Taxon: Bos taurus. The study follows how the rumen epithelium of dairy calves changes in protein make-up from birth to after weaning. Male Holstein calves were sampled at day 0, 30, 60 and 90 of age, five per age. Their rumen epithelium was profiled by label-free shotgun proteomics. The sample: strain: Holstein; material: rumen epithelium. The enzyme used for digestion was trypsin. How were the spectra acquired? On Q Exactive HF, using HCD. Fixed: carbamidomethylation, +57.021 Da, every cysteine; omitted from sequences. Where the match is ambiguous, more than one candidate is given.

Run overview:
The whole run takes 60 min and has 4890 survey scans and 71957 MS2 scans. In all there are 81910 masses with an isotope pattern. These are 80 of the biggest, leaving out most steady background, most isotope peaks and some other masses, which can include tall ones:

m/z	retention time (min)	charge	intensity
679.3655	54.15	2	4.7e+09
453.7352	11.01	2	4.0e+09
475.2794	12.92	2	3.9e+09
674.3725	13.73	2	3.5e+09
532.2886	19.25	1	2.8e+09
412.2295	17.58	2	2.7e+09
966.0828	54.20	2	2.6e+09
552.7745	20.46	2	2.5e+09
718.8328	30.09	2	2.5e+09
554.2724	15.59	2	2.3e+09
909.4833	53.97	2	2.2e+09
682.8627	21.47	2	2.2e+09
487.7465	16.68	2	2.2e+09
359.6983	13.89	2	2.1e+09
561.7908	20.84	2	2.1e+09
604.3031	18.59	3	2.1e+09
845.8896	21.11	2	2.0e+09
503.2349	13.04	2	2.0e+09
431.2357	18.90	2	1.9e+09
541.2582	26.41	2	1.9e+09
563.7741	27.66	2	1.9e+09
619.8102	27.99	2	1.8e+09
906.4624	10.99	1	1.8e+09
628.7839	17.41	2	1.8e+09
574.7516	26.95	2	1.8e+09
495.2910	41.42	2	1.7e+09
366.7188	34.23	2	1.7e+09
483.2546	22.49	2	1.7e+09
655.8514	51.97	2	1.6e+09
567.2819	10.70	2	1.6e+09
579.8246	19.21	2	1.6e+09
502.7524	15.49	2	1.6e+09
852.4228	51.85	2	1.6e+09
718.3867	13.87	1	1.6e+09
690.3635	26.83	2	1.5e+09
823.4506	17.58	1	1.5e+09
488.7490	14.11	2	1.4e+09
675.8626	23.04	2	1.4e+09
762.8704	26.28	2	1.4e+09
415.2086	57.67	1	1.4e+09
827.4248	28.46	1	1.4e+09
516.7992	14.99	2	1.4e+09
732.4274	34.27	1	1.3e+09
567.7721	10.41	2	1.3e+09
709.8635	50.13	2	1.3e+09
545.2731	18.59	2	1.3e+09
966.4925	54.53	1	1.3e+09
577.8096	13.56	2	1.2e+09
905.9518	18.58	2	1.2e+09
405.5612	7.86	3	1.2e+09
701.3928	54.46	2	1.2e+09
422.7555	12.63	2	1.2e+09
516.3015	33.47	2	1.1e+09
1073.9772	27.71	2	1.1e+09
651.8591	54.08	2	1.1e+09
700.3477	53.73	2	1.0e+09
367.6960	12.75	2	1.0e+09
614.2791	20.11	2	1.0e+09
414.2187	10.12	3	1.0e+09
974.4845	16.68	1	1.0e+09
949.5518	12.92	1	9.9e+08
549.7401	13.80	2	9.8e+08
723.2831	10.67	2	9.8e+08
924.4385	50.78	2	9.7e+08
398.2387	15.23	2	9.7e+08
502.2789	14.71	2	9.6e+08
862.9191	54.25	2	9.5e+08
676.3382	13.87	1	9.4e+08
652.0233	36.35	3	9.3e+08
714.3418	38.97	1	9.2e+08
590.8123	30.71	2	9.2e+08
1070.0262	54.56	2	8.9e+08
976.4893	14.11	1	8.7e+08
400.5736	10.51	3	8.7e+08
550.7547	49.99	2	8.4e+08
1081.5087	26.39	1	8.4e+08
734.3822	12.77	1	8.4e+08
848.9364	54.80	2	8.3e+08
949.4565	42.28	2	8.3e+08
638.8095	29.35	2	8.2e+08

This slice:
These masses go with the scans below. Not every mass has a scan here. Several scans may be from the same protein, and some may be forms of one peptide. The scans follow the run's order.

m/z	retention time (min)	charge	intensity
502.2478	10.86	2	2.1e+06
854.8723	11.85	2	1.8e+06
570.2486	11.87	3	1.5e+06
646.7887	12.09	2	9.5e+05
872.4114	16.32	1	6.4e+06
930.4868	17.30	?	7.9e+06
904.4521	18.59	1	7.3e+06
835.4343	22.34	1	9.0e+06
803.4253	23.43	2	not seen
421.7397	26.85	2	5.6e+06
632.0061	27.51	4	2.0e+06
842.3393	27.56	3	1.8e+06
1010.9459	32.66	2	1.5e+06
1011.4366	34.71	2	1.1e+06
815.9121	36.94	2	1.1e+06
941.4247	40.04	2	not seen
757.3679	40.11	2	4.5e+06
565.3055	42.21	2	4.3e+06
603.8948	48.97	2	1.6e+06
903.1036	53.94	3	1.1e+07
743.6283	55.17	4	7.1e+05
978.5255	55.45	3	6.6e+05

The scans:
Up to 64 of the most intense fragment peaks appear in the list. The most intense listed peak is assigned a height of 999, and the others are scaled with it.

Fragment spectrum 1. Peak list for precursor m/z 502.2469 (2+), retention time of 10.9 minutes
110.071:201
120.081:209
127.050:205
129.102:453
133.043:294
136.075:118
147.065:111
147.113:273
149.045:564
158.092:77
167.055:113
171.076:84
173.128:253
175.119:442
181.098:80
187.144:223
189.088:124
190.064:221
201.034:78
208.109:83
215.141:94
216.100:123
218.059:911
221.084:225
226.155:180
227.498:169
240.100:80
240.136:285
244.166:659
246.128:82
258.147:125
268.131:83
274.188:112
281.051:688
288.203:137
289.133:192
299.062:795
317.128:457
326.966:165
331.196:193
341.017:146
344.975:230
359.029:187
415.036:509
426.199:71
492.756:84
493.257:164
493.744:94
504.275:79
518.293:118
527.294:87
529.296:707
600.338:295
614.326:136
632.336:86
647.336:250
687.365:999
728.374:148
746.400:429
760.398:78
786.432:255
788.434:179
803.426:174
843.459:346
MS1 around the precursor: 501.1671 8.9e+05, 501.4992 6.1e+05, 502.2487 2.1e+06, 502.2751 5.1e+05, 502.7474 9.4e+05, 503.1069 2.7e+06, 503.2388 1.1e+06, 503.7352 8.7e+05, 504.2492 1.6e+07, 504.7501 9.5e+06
Top hit: CGVSAPTSPK
ID confidence: secure, 99%
From: Programmed cell death protein 4 (PDCD4, A4IFD1)
Ion assignments: y7 (687.365), b2 (218.059), y5 (529.296), y2 (244.166), b3 (317.128), y1-H2O (129.102), y9 (843.459), y6 (600.338), a1 (133.043), int(VSA-H2O) (240.136), y1 (147.113), y8 (786.432), a2 (190.064), y3 (331.196), a3 (289.133), y2-H2O (226.155), int(VSA) (258.147)

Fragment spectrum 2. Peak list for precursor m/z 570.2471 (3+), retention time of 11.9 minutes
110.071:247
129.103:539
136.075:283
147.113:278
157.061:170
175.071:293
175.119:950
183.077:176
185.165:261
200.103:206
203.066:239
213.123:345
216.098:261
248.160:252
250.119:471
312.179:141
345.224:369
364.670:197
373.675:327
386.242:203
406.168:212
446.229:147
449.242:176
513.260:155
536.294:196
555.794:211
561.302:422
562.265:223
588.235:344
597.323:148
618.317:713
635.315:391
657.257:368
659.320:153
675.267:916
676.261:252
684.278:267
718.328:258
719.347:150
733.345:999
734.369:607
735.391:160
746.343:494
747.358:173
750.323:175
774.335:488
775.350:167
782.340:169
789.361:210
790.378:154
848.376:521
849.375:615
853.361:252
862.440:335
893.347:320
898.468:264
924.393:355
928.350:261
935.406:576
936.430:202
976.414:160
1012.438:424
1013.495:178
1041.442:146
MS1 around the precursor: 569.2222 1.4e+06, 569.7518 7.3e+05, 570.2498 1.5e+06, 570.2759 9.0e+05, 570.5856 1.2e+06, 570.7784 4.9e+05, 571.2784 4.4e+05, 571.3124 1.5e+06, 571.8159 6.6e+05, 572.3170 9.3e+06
Top hit: DSGRGDSVSDN[Deamidated]GSEGLR
ID confidence: secure, 99%
From: Programmed cell death protein 4 (PDCD4, A4IFD1)
Ion assignments: y7 (733.345), y1 (175.119), b7 (675.267), y6 (618.317), y9 (935.406), y8 (848.376), a8 (746.343), b8 (774.335), y5 (561.302), y3 (345.224), b7-H2O (657.257), b6 (588.235), a2 (175.071), b2 (203.066), b10 (976.414)

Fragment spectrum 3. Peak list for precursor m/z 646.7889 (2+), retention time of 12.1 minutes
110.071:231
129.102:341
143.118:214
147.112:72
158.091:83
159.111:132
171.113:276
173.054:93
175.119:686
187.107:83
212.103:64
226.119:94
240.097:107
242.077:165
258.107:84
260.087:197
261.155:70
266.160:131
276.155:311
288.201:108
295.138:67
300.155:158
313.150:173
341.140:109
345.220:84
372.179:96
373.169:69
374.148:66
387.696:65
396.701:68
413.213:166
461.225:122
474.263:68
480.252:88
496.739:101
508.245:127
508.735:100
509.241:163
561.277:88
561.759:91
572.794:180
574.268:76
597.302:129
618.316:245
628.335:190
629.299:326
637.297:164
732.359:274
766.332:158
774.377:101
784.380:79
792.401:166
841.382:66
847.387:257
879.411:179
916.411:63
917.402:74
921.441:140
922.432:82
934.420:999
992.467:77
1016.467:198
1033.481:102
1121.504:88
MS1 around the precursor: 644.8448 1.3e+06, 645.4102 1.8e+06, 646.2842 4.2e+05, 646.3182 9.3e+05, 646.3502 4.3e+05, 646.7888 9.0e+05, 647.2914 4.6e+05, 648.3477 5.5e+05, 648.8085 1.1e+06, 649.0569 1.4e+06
Relative to scan 2, the neutral mass is about 416.16 Da lighter. The peaks in common include scan 2's y1, y3 and y6.
Top hit: GDSVSDNGSEGLR
ID confidence: secure, 99%
From: Programmed cell death protein 4 (PDCD4, A4IFD1)
Ion assignments: y9 (934.420), y1 (175.119), int(GL) (171.113), y7 (732.359), y8 (847.387), y6 (618.316), int(GL-CO) (143.118), y10-NH3 (1016.467), b3 (260.087), b3-H2O (242.077), int(EGL) (300.155), int(SV-CO) (159.111), y10-H2O^2+ (508.245), b4-H2O (341.140), y2 (288.201), y10 (1033.481), y10-NH3^2+ (508.735), b2 (173.054), y3 (345.220), y1-NH3 (158.091), int(SV) (187.107), y9-NH3 (917.402), y4 (474.263), y9-H2O (916.411)

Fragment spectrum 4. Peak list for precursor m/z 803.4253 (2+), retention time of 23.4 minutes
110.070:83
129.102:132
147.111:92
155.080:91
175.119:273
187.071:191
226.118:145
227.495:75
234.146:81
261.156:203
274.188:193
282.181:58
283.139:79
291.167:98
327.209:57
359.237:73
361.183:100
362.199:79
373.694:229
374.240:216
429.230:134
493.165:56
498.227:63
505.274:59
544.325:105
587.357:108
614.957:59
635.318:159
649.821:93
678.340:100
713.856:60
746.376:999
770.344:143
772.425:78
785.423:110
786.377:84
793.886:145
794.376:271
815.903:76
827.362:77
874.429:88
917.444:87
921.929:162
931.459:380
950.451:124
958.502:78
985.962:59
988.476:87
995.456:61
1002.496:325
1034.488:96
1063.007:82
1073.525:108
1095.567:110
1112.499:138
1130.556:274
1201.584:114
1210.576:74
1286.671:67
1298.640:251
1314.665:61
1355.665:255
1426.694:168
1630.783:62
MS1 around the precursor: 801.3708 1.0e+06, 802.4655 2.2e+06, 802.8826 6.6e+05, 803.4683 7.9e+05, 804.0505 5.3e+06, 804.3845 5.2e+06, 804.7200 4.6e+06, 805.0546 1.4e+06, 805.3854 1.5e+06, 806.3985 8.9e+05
Top hit: GLRPGFVEASASAAGSK at M+1
ID confidence: probable, 85%
Alternatives: anything else (outside chance, 15%)
From: p125 (XPC, E1BDJ1)
Ion assignments: y1-H2O (129.102), y8 (678.340), y3 (291.167), y1 (147.111), y2 (234.146), y4 (362.199), a14 (1286.671), b14 (1314.665), b3 (327.209)

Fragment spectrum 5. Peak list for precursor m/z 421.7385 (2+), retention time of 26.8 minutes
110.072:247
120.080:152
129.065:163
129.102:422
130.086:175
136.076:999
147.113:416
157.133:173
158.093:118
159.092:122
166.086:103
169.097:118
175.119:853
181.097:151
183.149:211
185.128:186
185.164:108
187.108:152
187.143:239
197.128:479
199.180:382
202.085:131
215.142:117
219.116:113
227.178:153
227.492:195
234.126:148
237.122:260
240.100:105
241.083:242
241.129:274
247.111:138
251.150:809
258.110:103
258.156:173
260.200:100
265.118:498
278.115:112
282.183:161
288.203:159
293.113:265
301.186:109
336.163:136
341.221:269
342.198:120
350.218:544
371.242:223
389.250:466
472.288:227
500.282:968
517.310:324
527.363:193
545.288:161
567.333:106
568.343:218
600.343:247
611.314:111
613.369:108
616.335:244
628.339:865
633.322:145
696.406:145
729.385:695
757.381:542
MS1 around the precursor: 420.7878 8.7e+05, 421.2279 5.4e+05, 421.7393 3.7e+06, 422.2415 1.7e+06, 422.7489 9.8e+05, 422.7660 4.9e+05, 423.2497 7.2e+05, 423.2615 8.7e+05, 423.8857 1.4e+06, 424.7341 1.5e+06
Top hit: [Acetyl]-SIPNTLR
ID confidence: favoured, 80%
Alternatives: anything else (outside chance, 20%)
From: Sulfotransferase (SULT1C4, Q32KT1), if the peptide is right
Ion assignments: y1 (175.119), y3 (389.250), y5 (600.343), y3-H2O (371.242), y2 (288.203), y6-NH3 (696.406), y1-NH3 (158.093), a2 (215.142)

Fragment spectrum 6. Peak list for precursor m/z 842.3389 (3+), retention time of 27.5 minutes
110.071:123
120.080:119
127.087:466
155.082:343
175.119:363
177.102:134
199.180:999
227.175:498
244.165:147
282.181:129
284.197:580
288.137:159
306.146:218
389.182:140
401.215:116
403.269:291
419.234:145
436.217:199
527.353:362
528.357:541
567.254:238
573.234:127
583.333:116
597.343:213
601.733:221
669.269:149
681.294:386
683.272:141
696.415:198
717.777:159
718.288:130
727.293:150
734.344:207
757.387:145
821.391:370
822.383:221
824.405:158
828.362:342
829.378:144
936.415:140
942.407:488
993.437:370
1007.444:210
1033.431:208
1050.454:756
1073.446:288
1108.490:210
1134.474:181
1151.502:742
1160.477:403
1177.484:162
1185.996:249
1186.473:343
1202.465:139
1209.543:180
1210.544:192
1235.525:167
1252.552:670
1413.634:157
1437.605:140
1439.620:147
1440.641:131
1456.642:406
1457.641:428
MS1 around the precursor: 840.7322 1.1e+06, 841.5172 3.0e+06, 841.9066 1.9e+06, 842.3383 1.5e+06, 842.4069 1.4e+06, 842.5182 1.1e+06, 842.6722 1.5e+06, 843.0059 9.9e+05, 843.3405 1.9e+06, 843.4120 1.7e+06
Top hit: GPPSHGGHMDDGGYSMNFNMSSSR
ID confidence: secure, 99%
From: RNA binding motif protein X-linked (RBMX, D3JUI8)
Ion assignments: y8 (942.407), a2 (127.087), y10 (1160.477), y6 (681.294), y1 (175.119), b2 (155.082), y7 (828.362), y9 (1073.446), y5 (567.254), b13^2+ (601.733), y4 (436.217), b15-H2O^2+ (717.777), b14^2+ (683.272), y13 (1437.605), b13 (1202.465), b12^2+ (573.234), imm H (110.071), imm F (120.080)

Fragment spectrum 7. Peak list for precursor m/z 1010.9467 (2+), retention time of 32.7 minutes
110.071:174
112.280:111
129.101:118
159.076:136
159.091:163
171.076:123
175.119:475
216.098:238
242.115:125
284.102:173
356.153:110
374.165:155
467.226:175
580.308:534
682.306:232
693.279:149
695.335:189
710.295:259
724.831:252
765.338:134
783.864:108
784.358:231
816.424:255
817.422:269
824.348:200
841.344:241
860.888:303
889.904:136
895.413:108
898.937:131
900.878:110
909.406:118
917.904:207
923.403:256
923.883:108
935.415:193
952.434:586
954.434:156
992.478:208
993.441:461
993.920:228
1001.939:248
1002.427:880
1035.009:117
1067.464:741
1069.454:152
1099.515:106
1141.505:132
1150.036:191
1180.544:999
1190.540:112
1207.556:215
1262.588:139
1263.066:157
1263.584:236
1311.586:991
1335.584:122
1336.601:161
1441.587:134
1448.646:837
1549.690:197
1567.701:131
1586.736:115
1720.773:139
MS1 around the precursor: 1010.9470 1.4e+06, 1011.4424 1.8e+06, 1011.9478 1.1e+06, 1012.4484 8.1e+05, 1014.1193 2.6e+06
Top hit: WNGNTHMIDQEDLYER
ID confidence: secure, 99%
From: Prenylcysteine oxidase 1 (PCYOX1, F1N2K1)
Ion assignments: y9 (1180.544), y10 (1311.586), precursor-NH3^2+ (1002.427), y11 (1448.646), y8 (1067.464), y7 (952.434), y4 (580.308), y1 (175.119), y14^2+ (860.888), b6 (710.295), y11^2+ (724.831), precursor-H2O^2+ (1001.939), b7 (841.344), int(NT) (216.098), a6 (682.306), y15^2+ (917.904), y12 (1549.690), y7-NH3 (935.415), y5 (695.335), y3 (467.226), imm H (110.071), b2-NH3 (284.102), imm W (159.091), b8 (954.434), b9 (1069.454), b6-NH3 (693.279), y14 (1720.773), b12 (1441.587), y15-NH3^2+ (909.406), b15^2+ (923.883)

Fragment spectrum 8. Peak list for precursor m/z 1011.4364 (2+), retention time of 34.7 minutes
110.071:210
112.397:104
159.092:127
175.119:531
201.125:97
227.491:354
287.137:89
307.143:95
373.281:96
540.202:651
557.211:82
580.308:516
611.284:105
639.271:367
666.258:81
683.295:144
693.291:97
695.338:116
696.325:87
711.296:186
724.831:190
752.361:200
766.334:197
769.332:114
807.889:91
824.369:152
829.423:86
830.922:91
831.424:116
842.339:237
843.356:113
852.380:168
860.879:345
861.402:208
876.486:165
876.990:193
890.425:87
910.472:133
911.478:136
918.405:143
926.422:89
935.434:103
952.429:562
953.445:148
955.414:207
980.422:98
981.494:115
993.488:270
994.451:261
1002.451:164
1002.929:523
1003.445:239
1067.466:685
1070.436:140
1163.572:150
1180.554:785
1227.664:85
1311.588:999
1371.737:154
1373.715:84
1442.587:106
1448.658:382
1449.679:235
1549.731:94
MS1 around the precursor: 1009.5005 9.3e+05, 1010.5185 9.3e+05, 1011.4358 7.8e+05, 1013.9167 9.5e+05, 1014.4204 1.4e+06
Against scan 7, this peptide measures about 0.98 Da heavier. Shared peaks include that scan's y5, y7, y8, y9, y10, y11, y11^2+ and y14^2+. Shifted by that mass, divided by the ion's charge: scan 7's b7 to 842.339, b8 to 955.414, b9 to 1070.436, b12 to 1442.587, y15^2+ to 918.405.
Top hit: WN[Deamidated]GNTHMIDQEDLYER
ID confidence: secure, 98%
From: Prenylcysteine oxidase 1 (PCYOX1, F1N2K1)
Ion assignments: y10 (1311.588), y9 (1180.554), y8 (1067.466), y7 (952.429), y1 (175.119), precursor-NH3^2+ (1002.929), y4 (580.308), y11 (1448.658), y14^2+ (860.879), b7 (842.339), imm H (110.071), b8 (955.414), y12-H2O^2+ (766.334), y11^2+ (724.831), b6 (711.296), y14-NH3^2+ (852.380), precursor-H2O^2+ (1002.451), y6 (824.369), a6 (683.295), y15^2+ (918.405), b9 (1070.436), imm W (159.092), y5 (695.338), b13-H2O^2+ (769.332), b12 (1442.587), y2-NH3 (287.137)

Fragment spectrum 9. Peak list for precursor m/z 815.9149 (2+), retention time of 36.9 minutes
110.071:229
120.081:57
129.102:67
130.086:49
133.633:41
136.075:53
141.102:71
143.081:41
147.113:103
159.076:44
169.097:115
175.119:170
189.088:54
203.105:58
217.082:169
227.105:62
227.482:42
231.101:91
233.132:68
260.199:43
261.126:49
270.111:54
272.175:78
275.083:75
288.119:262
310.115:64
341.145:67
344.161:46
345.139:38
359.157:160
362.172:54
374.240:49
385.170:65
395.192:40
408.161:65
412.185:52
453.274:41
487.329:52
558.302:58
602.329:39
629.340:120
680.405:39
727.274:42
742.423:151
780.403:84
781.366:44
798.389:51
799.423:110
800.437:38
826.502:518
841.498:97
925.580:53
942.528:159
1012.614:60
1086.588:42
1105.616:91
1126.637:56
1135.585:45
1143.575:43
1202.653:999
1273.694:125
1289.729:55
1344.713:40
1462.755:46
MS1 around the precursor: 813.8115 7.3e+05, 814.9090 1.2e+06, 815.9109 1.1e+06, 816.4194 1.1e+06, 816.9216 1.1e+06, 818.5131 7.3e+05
Top hit: TENCNSVPELIQVK
ID confidence: probable, 90%
From: Neutral amino acid transporter B(0) (SLC1A5, Q95JC7)
Ion assignments: y7 (826.502), y1 (147.113), b2 (231.101), y1-H2O (129.102), y9 (1012.614), a2 (203.105), y10 (1126.637), y8 (925.580), y4 (487.329), y3 (374.240), y1-NH3 (130.086), b3 (345.139)

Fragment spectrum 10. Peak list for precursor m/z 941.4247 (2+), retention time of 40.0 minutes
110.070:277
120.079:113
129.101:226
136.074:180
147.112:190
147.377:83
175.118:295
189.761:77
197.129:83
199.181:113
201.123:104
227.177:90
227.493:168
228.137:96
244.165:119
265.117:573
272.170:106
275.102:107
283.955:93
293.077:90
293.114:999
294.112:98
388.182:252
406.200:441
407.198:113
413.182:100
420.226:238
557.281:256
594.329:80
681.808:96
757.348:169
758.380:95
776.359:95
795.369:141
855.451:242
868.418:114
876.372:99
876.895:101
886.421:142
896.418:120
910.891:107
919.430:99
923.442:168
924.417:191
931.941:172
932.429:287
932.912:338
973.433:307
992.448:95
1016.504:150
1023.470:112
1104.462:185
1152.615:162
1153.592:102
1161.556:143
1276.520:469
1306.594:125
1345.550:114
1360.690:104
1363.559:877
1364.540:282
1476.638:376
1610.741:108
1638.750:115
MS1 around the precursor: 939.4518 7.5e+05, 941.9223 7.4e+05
Top hit: EYLLSGDMSEAEHCLK
ID confidence: secure, 99%
From: Programmed cell death protein 4 (PDCD4, A4IFD1)
Ion assignments: b2 (293.114), y12 (1363.559), a2 (265.117), y11 (1276.520), b3 (406.200), y13 (1476.638), precursor-NH3^2+ (932.912), y8 (973.433), precursor-H2O^2+ (932.429), imm H (110.070), y4 (557.281), b3-H2O (388.182), y3 (420.226), y1-H2O (129.101), y1 (147.112), y9 (1104.462), imm Y (136.074), y7 (886.421), y14^2+ (795.369), y12-H2O (1345.550), b2-H2O (275.102), int(LS) (201.123), y15^2+ (876.895)

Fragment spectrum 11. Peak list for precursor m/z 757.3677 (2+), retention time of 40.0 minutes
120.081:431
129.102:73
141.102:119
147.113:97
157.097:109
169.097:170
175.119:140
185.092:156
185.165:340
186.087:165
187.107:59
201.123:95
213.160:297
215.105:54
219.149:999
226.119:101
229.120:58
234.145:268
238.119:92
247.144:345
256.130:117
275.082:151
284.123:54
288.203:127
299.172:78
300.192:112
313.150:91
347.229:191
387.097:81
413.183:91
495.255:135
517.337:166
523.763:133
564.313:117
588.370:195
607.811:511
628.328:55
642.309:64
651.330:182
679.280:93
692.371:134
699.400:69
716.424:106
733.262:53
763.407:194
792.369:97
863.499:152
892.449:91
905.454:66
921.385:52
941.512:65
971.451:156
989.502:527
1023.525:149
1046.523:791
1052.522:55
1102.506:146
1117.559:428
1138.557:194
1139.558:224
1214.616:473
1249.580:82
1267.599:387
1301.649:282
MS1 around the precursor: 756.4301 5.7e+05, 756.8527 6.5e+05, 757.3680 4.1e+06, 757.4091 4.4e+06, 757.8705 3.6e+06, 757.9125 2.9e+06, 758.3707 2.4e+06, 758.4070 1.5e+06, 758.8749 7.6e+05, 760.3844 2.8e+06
Top hit: FVEDCFQAGIISK
ID confidence: secure, 99%
From: Programmed cell death protein 4 (PDCD4, A4IFD1)
Ion assignments: a2 (219.149), imm F (120.081), y11 (1267.599), b2 (247.144), y2 (234.145), y10 isotope (1139.558), y6 (588.370), y10 (1138.557), y3 (347.229), y5 (517.337), y8 (863.499), y9 (1023.525), y7 (716.424), y1 (147.113), y11-H2O (1249.580), y1-H2O (129.102), y7-NH3 (699.400)
Probably mixed in: VLSPAGPEAQFELR/2 at m/z 757.41, with y1 (175.119), b2 (213.160), y2 (288.203), b3 (300.192), y4 (564.313), y5 (692.371), y6 (763.407), y7 (892.449), y8 (989.502), y9 (1046.523), y10 (1117.559), y11 (1214.616), y12 (1301.649)

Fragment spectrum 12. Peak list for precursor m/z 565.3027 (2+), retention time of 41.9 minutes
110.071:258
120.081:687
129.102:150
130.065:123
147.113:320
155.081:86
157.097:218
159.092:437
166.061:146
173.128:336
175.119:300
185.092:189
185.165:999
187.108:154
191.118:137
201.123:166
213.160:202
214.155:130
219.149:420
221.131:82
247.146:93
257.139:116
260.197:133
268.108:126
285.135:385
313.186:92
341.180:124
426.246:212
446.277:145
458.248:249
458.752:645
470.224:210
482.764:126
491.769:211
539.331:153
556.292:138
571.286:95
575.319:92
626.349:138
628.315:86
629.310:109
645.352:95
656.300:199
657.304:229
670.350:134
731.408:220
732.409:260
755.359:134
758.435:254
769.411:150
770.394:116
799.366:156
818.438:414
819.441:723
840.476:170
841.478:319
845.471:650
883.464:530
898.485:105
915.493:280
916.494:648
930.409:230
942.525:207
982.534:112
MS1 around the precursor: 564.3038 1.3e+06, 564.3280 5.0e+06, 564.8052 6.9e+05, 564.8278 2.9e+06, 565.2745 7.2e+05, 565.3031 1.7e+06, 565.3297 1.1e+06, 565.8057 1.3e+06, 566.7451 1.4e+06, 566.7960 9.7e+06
Top hit: FHSLEDLIR
ID confidence: secure, 99%
From: Protein LRATD1 (LRATD1, Q3ZCA1)
Ion assignments: imm F (120.081), y7 (845.471), b2 (285.135), y1 (175.119), imm H (110.071), y6 (758.435), y8^2+ (491.769), precursor-H2O^2+ (556.292), y8-H2O^2+ (482.764), a2 (257.139), y8 (982.534), y5 (645.352)

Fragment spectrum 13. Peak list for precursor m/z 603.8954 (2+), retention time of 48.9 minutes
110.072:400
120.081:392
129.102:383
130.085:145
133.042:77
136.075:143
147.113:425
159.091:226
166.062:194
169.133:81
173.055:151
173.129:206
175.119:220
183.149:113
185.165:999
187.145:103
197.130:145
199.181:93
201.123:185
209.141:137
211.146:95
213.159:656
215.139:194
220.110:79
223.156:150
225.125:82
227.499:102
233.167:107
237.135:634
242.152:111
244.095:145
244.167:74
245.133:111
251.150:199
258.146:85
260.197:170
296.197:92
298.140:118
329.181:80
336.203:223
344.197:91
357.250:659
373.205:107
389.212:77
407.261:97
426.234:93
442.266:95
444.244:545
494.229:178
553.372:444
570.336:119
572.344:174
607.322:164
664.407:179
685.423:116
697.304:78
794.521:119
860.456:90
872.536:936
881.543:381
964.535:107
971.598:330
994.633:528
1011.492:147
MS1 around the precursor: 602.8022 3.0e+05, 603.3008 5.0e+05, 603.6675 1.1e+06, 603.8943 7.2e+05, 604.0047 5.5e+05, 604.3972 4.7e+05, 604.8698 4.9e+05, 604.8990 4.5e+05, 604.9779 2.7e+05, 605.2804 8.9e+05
Top hit: LVLSLQPVPLK
ID confidence: secure, 99%
From: p125 (XPC, E1BDJ1)
Ion assignments: a2 (185.165), y3 (357.250), b2 (213.159), y9 (994.633), y5 (553.372), y1 (147.113), y1-H2O (129.102), y8 (881.543), y6-NH3 (664.407), y2 (260.197), y1-NH3 (130.085), y7 (794.521), int(LSLQ) (442.266), int(SLQP) (426.234), int(SLQ) (329.181)

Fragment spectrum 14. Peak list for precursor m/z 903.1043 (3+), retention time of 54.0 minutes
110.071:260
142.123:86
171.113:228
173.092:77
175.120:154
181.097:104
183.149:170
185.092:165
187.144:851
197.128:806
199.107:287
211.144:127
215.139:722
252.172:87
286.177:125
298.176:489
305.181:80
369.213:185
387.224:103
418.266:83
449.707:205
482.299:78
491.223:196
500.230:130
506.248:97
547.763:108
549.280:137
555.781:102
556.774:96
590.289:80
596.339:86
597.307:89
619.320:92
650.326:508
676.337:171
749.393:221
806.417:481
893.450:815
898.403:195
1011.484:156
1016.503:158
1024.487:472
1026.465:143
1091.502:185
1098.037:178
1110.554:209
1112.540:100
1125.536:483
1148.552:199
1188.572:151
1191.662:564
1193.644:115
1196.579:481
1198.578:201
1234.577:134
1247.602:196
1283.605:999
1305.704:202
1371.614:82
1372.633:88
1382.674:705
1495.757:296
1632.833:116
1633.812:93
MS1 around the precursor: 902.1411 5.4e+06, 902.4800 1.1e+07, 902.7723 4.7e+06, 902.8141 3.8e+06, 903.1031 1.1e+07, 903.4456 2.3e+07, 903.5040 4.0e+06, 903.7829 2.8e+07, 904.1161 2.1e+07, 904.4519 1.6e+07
Top hit: TLTPIIQ[Deamidated]EYFEHGDTNEVAEMLR
ID confidence: uncertain, 60%
Alternatives: TLTPIIQEYFEHGDTNEVAEMLR at M+1 (outside chance, 5%); anything else (outside chance, 35%)
The extra dalton could be deamidation or an isotope peak.
From: Programmed cell death protein 4 (PDCD4, A4IFD1), if the peptide is right
Ion assignments for the first candidate: a2 (187.144), b2-H2O (197.128), b2 (215.139), b3-H2O (298.176), y20^2+ (1196.579), imm H (110.071), y18^2+ (1091.502), y1 (175.120), y11 (1234.577), y5 (619.320), y12 (1371.614)

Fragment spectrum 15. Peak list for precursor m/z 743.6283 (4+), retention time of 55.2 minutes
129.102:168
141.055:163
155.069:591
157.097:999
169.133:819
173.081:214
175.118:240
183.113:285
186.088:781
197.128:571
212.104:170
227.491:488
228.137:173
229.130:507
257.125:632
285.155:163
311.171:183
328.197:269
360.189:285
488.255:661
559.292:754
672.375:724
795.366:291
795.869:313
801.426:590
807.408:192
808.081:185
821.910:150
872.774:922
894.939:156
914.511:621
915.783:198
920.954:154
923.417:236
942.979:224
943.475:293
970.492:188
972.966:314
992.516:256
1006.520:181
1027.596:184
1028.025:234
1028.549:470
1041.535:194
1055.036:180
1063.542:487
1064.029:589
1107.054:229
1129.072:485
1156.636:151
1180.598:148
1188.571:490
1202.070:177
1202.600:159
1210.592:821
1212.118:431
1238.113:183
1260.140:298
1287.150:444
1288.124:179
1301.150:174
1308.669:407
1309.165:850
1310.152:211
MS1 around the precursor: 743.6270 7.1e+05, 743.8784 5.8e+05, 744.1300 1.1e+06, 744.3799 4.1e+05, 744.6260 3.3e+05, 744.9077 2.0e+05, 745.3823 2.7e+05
Top hit: VGAGAPVYMAAVLEYLTAEILELAGNAAR with a calcium ion in place of two protons (+37.947 Da) (unlocalised)
ID confidence: probable, 90%
From: Histone H2A type 2-C (H2AC20, A1A4R1)
Ion assignments: b2 (157.097), y24^2+ isotope (1309.165), y22^2+ (1210.592), int(PV-CO) (169.133), int(NA) (186.088), y6 (559.292), y7 (672.375), y5 (488.255), int(NAA) (257.125), y9 (914.511), y8 (801.426), int(PV) (197.128), y2-NH3 (229.130), y20^2+ (1063.542), y21^2+ (1129.072), y24^2+ (1308.669), y23^2+ (1260.140), y17^2+ isotope (943.475), y18^2+ (992.516), y1 (175.118), y19^2+ (1028.025), y17^2+ (942.979), b11-H2O (970.492), y10 (1027.596), y20-NH3^2+ (1055.036), y22-NH3^2+ (1202.070), b3 (228.137), a2 (129.102), b4 (285.155), y11 (1156.636)

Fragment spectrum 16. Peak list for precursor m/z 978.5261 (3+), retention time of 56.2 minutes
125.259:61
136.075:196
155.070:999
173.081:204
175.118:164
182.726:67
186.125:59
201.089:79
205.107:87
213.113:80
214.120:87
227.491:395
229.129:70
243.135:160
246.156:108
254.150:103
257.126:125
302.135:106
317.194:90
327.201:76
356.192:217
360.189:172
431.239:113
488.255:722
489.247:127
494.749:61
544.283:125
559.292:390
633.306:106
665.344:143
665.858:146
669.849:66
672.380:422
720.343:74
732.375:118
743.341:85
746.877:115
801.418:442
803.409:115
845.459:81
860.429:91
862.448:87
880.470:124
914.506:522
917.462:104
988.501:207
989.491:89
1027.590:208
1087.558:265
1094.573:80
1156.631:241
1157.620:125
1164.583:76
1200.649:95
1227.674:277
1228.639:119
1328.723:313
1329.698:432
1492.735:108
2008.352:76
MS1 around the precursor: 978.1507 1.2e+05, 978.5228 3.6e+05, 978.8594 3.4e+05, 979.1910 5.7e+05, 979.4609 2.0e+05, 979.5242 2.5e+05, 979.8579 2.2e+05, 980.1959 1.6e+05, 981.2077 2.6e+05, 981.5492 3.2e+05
Against scan 15, the neutral mass is about 37.93 Da lighter. Shared peaks include that scan's y1, y5, y6, y7, y8, y9, y10 and y11.
Top hit: VGAGAPVYMAAVLEYLTAEILELAGNAAR
ID confidence: secure, 99%
From: Histone H2A type 2-C (H2AC20, A1A4R1)
Ion assignments: y5 (488.255), y9 (914.506), y8 (801.418), b14 (1329.698), y7 (672.380), y6 (559.292), y13 (1328.723), y12 (1227.674), b12 (1087.558), y11 (1156.631), b5 (356.192), y10 (1027.590), b11 (988.501), imm Y (136.075), int(PVY) (360.189), y1 (175.118), int(LE) (243.135), int(NAA) (257.126), y4 (431.239), y2 (246.156), b15 (1492.735), int(TAE) (302.135), int(PVYMAA) (633.306), b10 (917.462), b13 (1200.649), y3 (317.194), int(AE) (201.089), y2-NH3 (229.129)

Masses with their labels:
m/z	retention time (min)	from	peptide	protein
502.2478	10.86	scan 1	CGVSAPTSPK	PDCD4
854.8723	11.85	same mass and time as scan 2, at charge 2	DSGRGDSVSDN[Deamidated]GSEGLR	PDCD4
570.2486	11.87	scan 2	DSGRGDSVSDN[Deamidated]GSEGLR	PDCD4
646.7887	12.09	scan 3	GDSVSDNGSEGLR	PDCD4
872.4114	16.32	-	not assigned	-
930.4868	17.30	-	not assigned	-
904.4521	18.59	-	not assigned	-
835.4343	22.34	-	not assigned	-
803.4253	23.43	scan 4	GLRPGFVEASASAAGSK at M+1	XPC
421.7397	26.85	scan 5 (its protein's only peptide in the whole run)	[Acetyl]-SIPNTLR (uncertain)	SULT1C4, if the peptide is right (rests on one peptide)
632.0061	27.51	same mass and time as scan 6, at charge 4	GPPSHGGHMDDGGYSMNFNMSSSR	RBMX
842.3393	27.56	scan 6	GPPSHGGHMDDGGYSMNFNMSSSR	RBMX
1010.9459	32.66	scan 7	WNGNTHMIDQEDLYER	PCYOX1
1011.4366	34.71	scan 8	WN[Deamidated]GNTHMIDQEDLYER	PCYOX1
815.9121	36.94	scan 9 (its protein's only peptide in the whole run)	TENCNSVPELIQVK	SLC1A5 (rests on one peptide)
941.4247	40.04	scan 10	EYLLSGDMSEAEHCLK	PDCD4
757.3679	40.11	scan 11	FVEDCFQAGIISK	PDCD4
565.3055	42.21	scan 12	FHSLEDLIR	LRATD1
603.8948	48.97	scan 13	LVLSLQPVPLK	XPC
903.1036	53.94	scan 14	TLTPIIQ[Deamidated]EYFEHGDTNEVAEMLR (uncertain)	PDCD4, if the peptide is right
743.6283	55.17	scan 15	VGAGAPVYMAAVLEYLTAEILELAGNAAR and a calcium ion in place of two protons (+37.947 Da), position not fixed by the fragments	H2AC20
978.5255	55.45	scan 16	VGAGAPVYMAAVLEYLTAEILELAGNAAR	H2AC20

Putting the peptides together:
- Scans 1, 2, 3, 10 and 11: 5 peptides of Programmed cell death protein 4 (PDCD4, A4IFD1). These scans cover residues 70-96, 337-352 and 429-441 of its 469 residues. Scan 14 may belong here too.
- Scans 4 and 13: 2 peptides of p125 (XPC, E1BDJ1). These scans cover residues 308-318 and 482-498 of its 928 residues.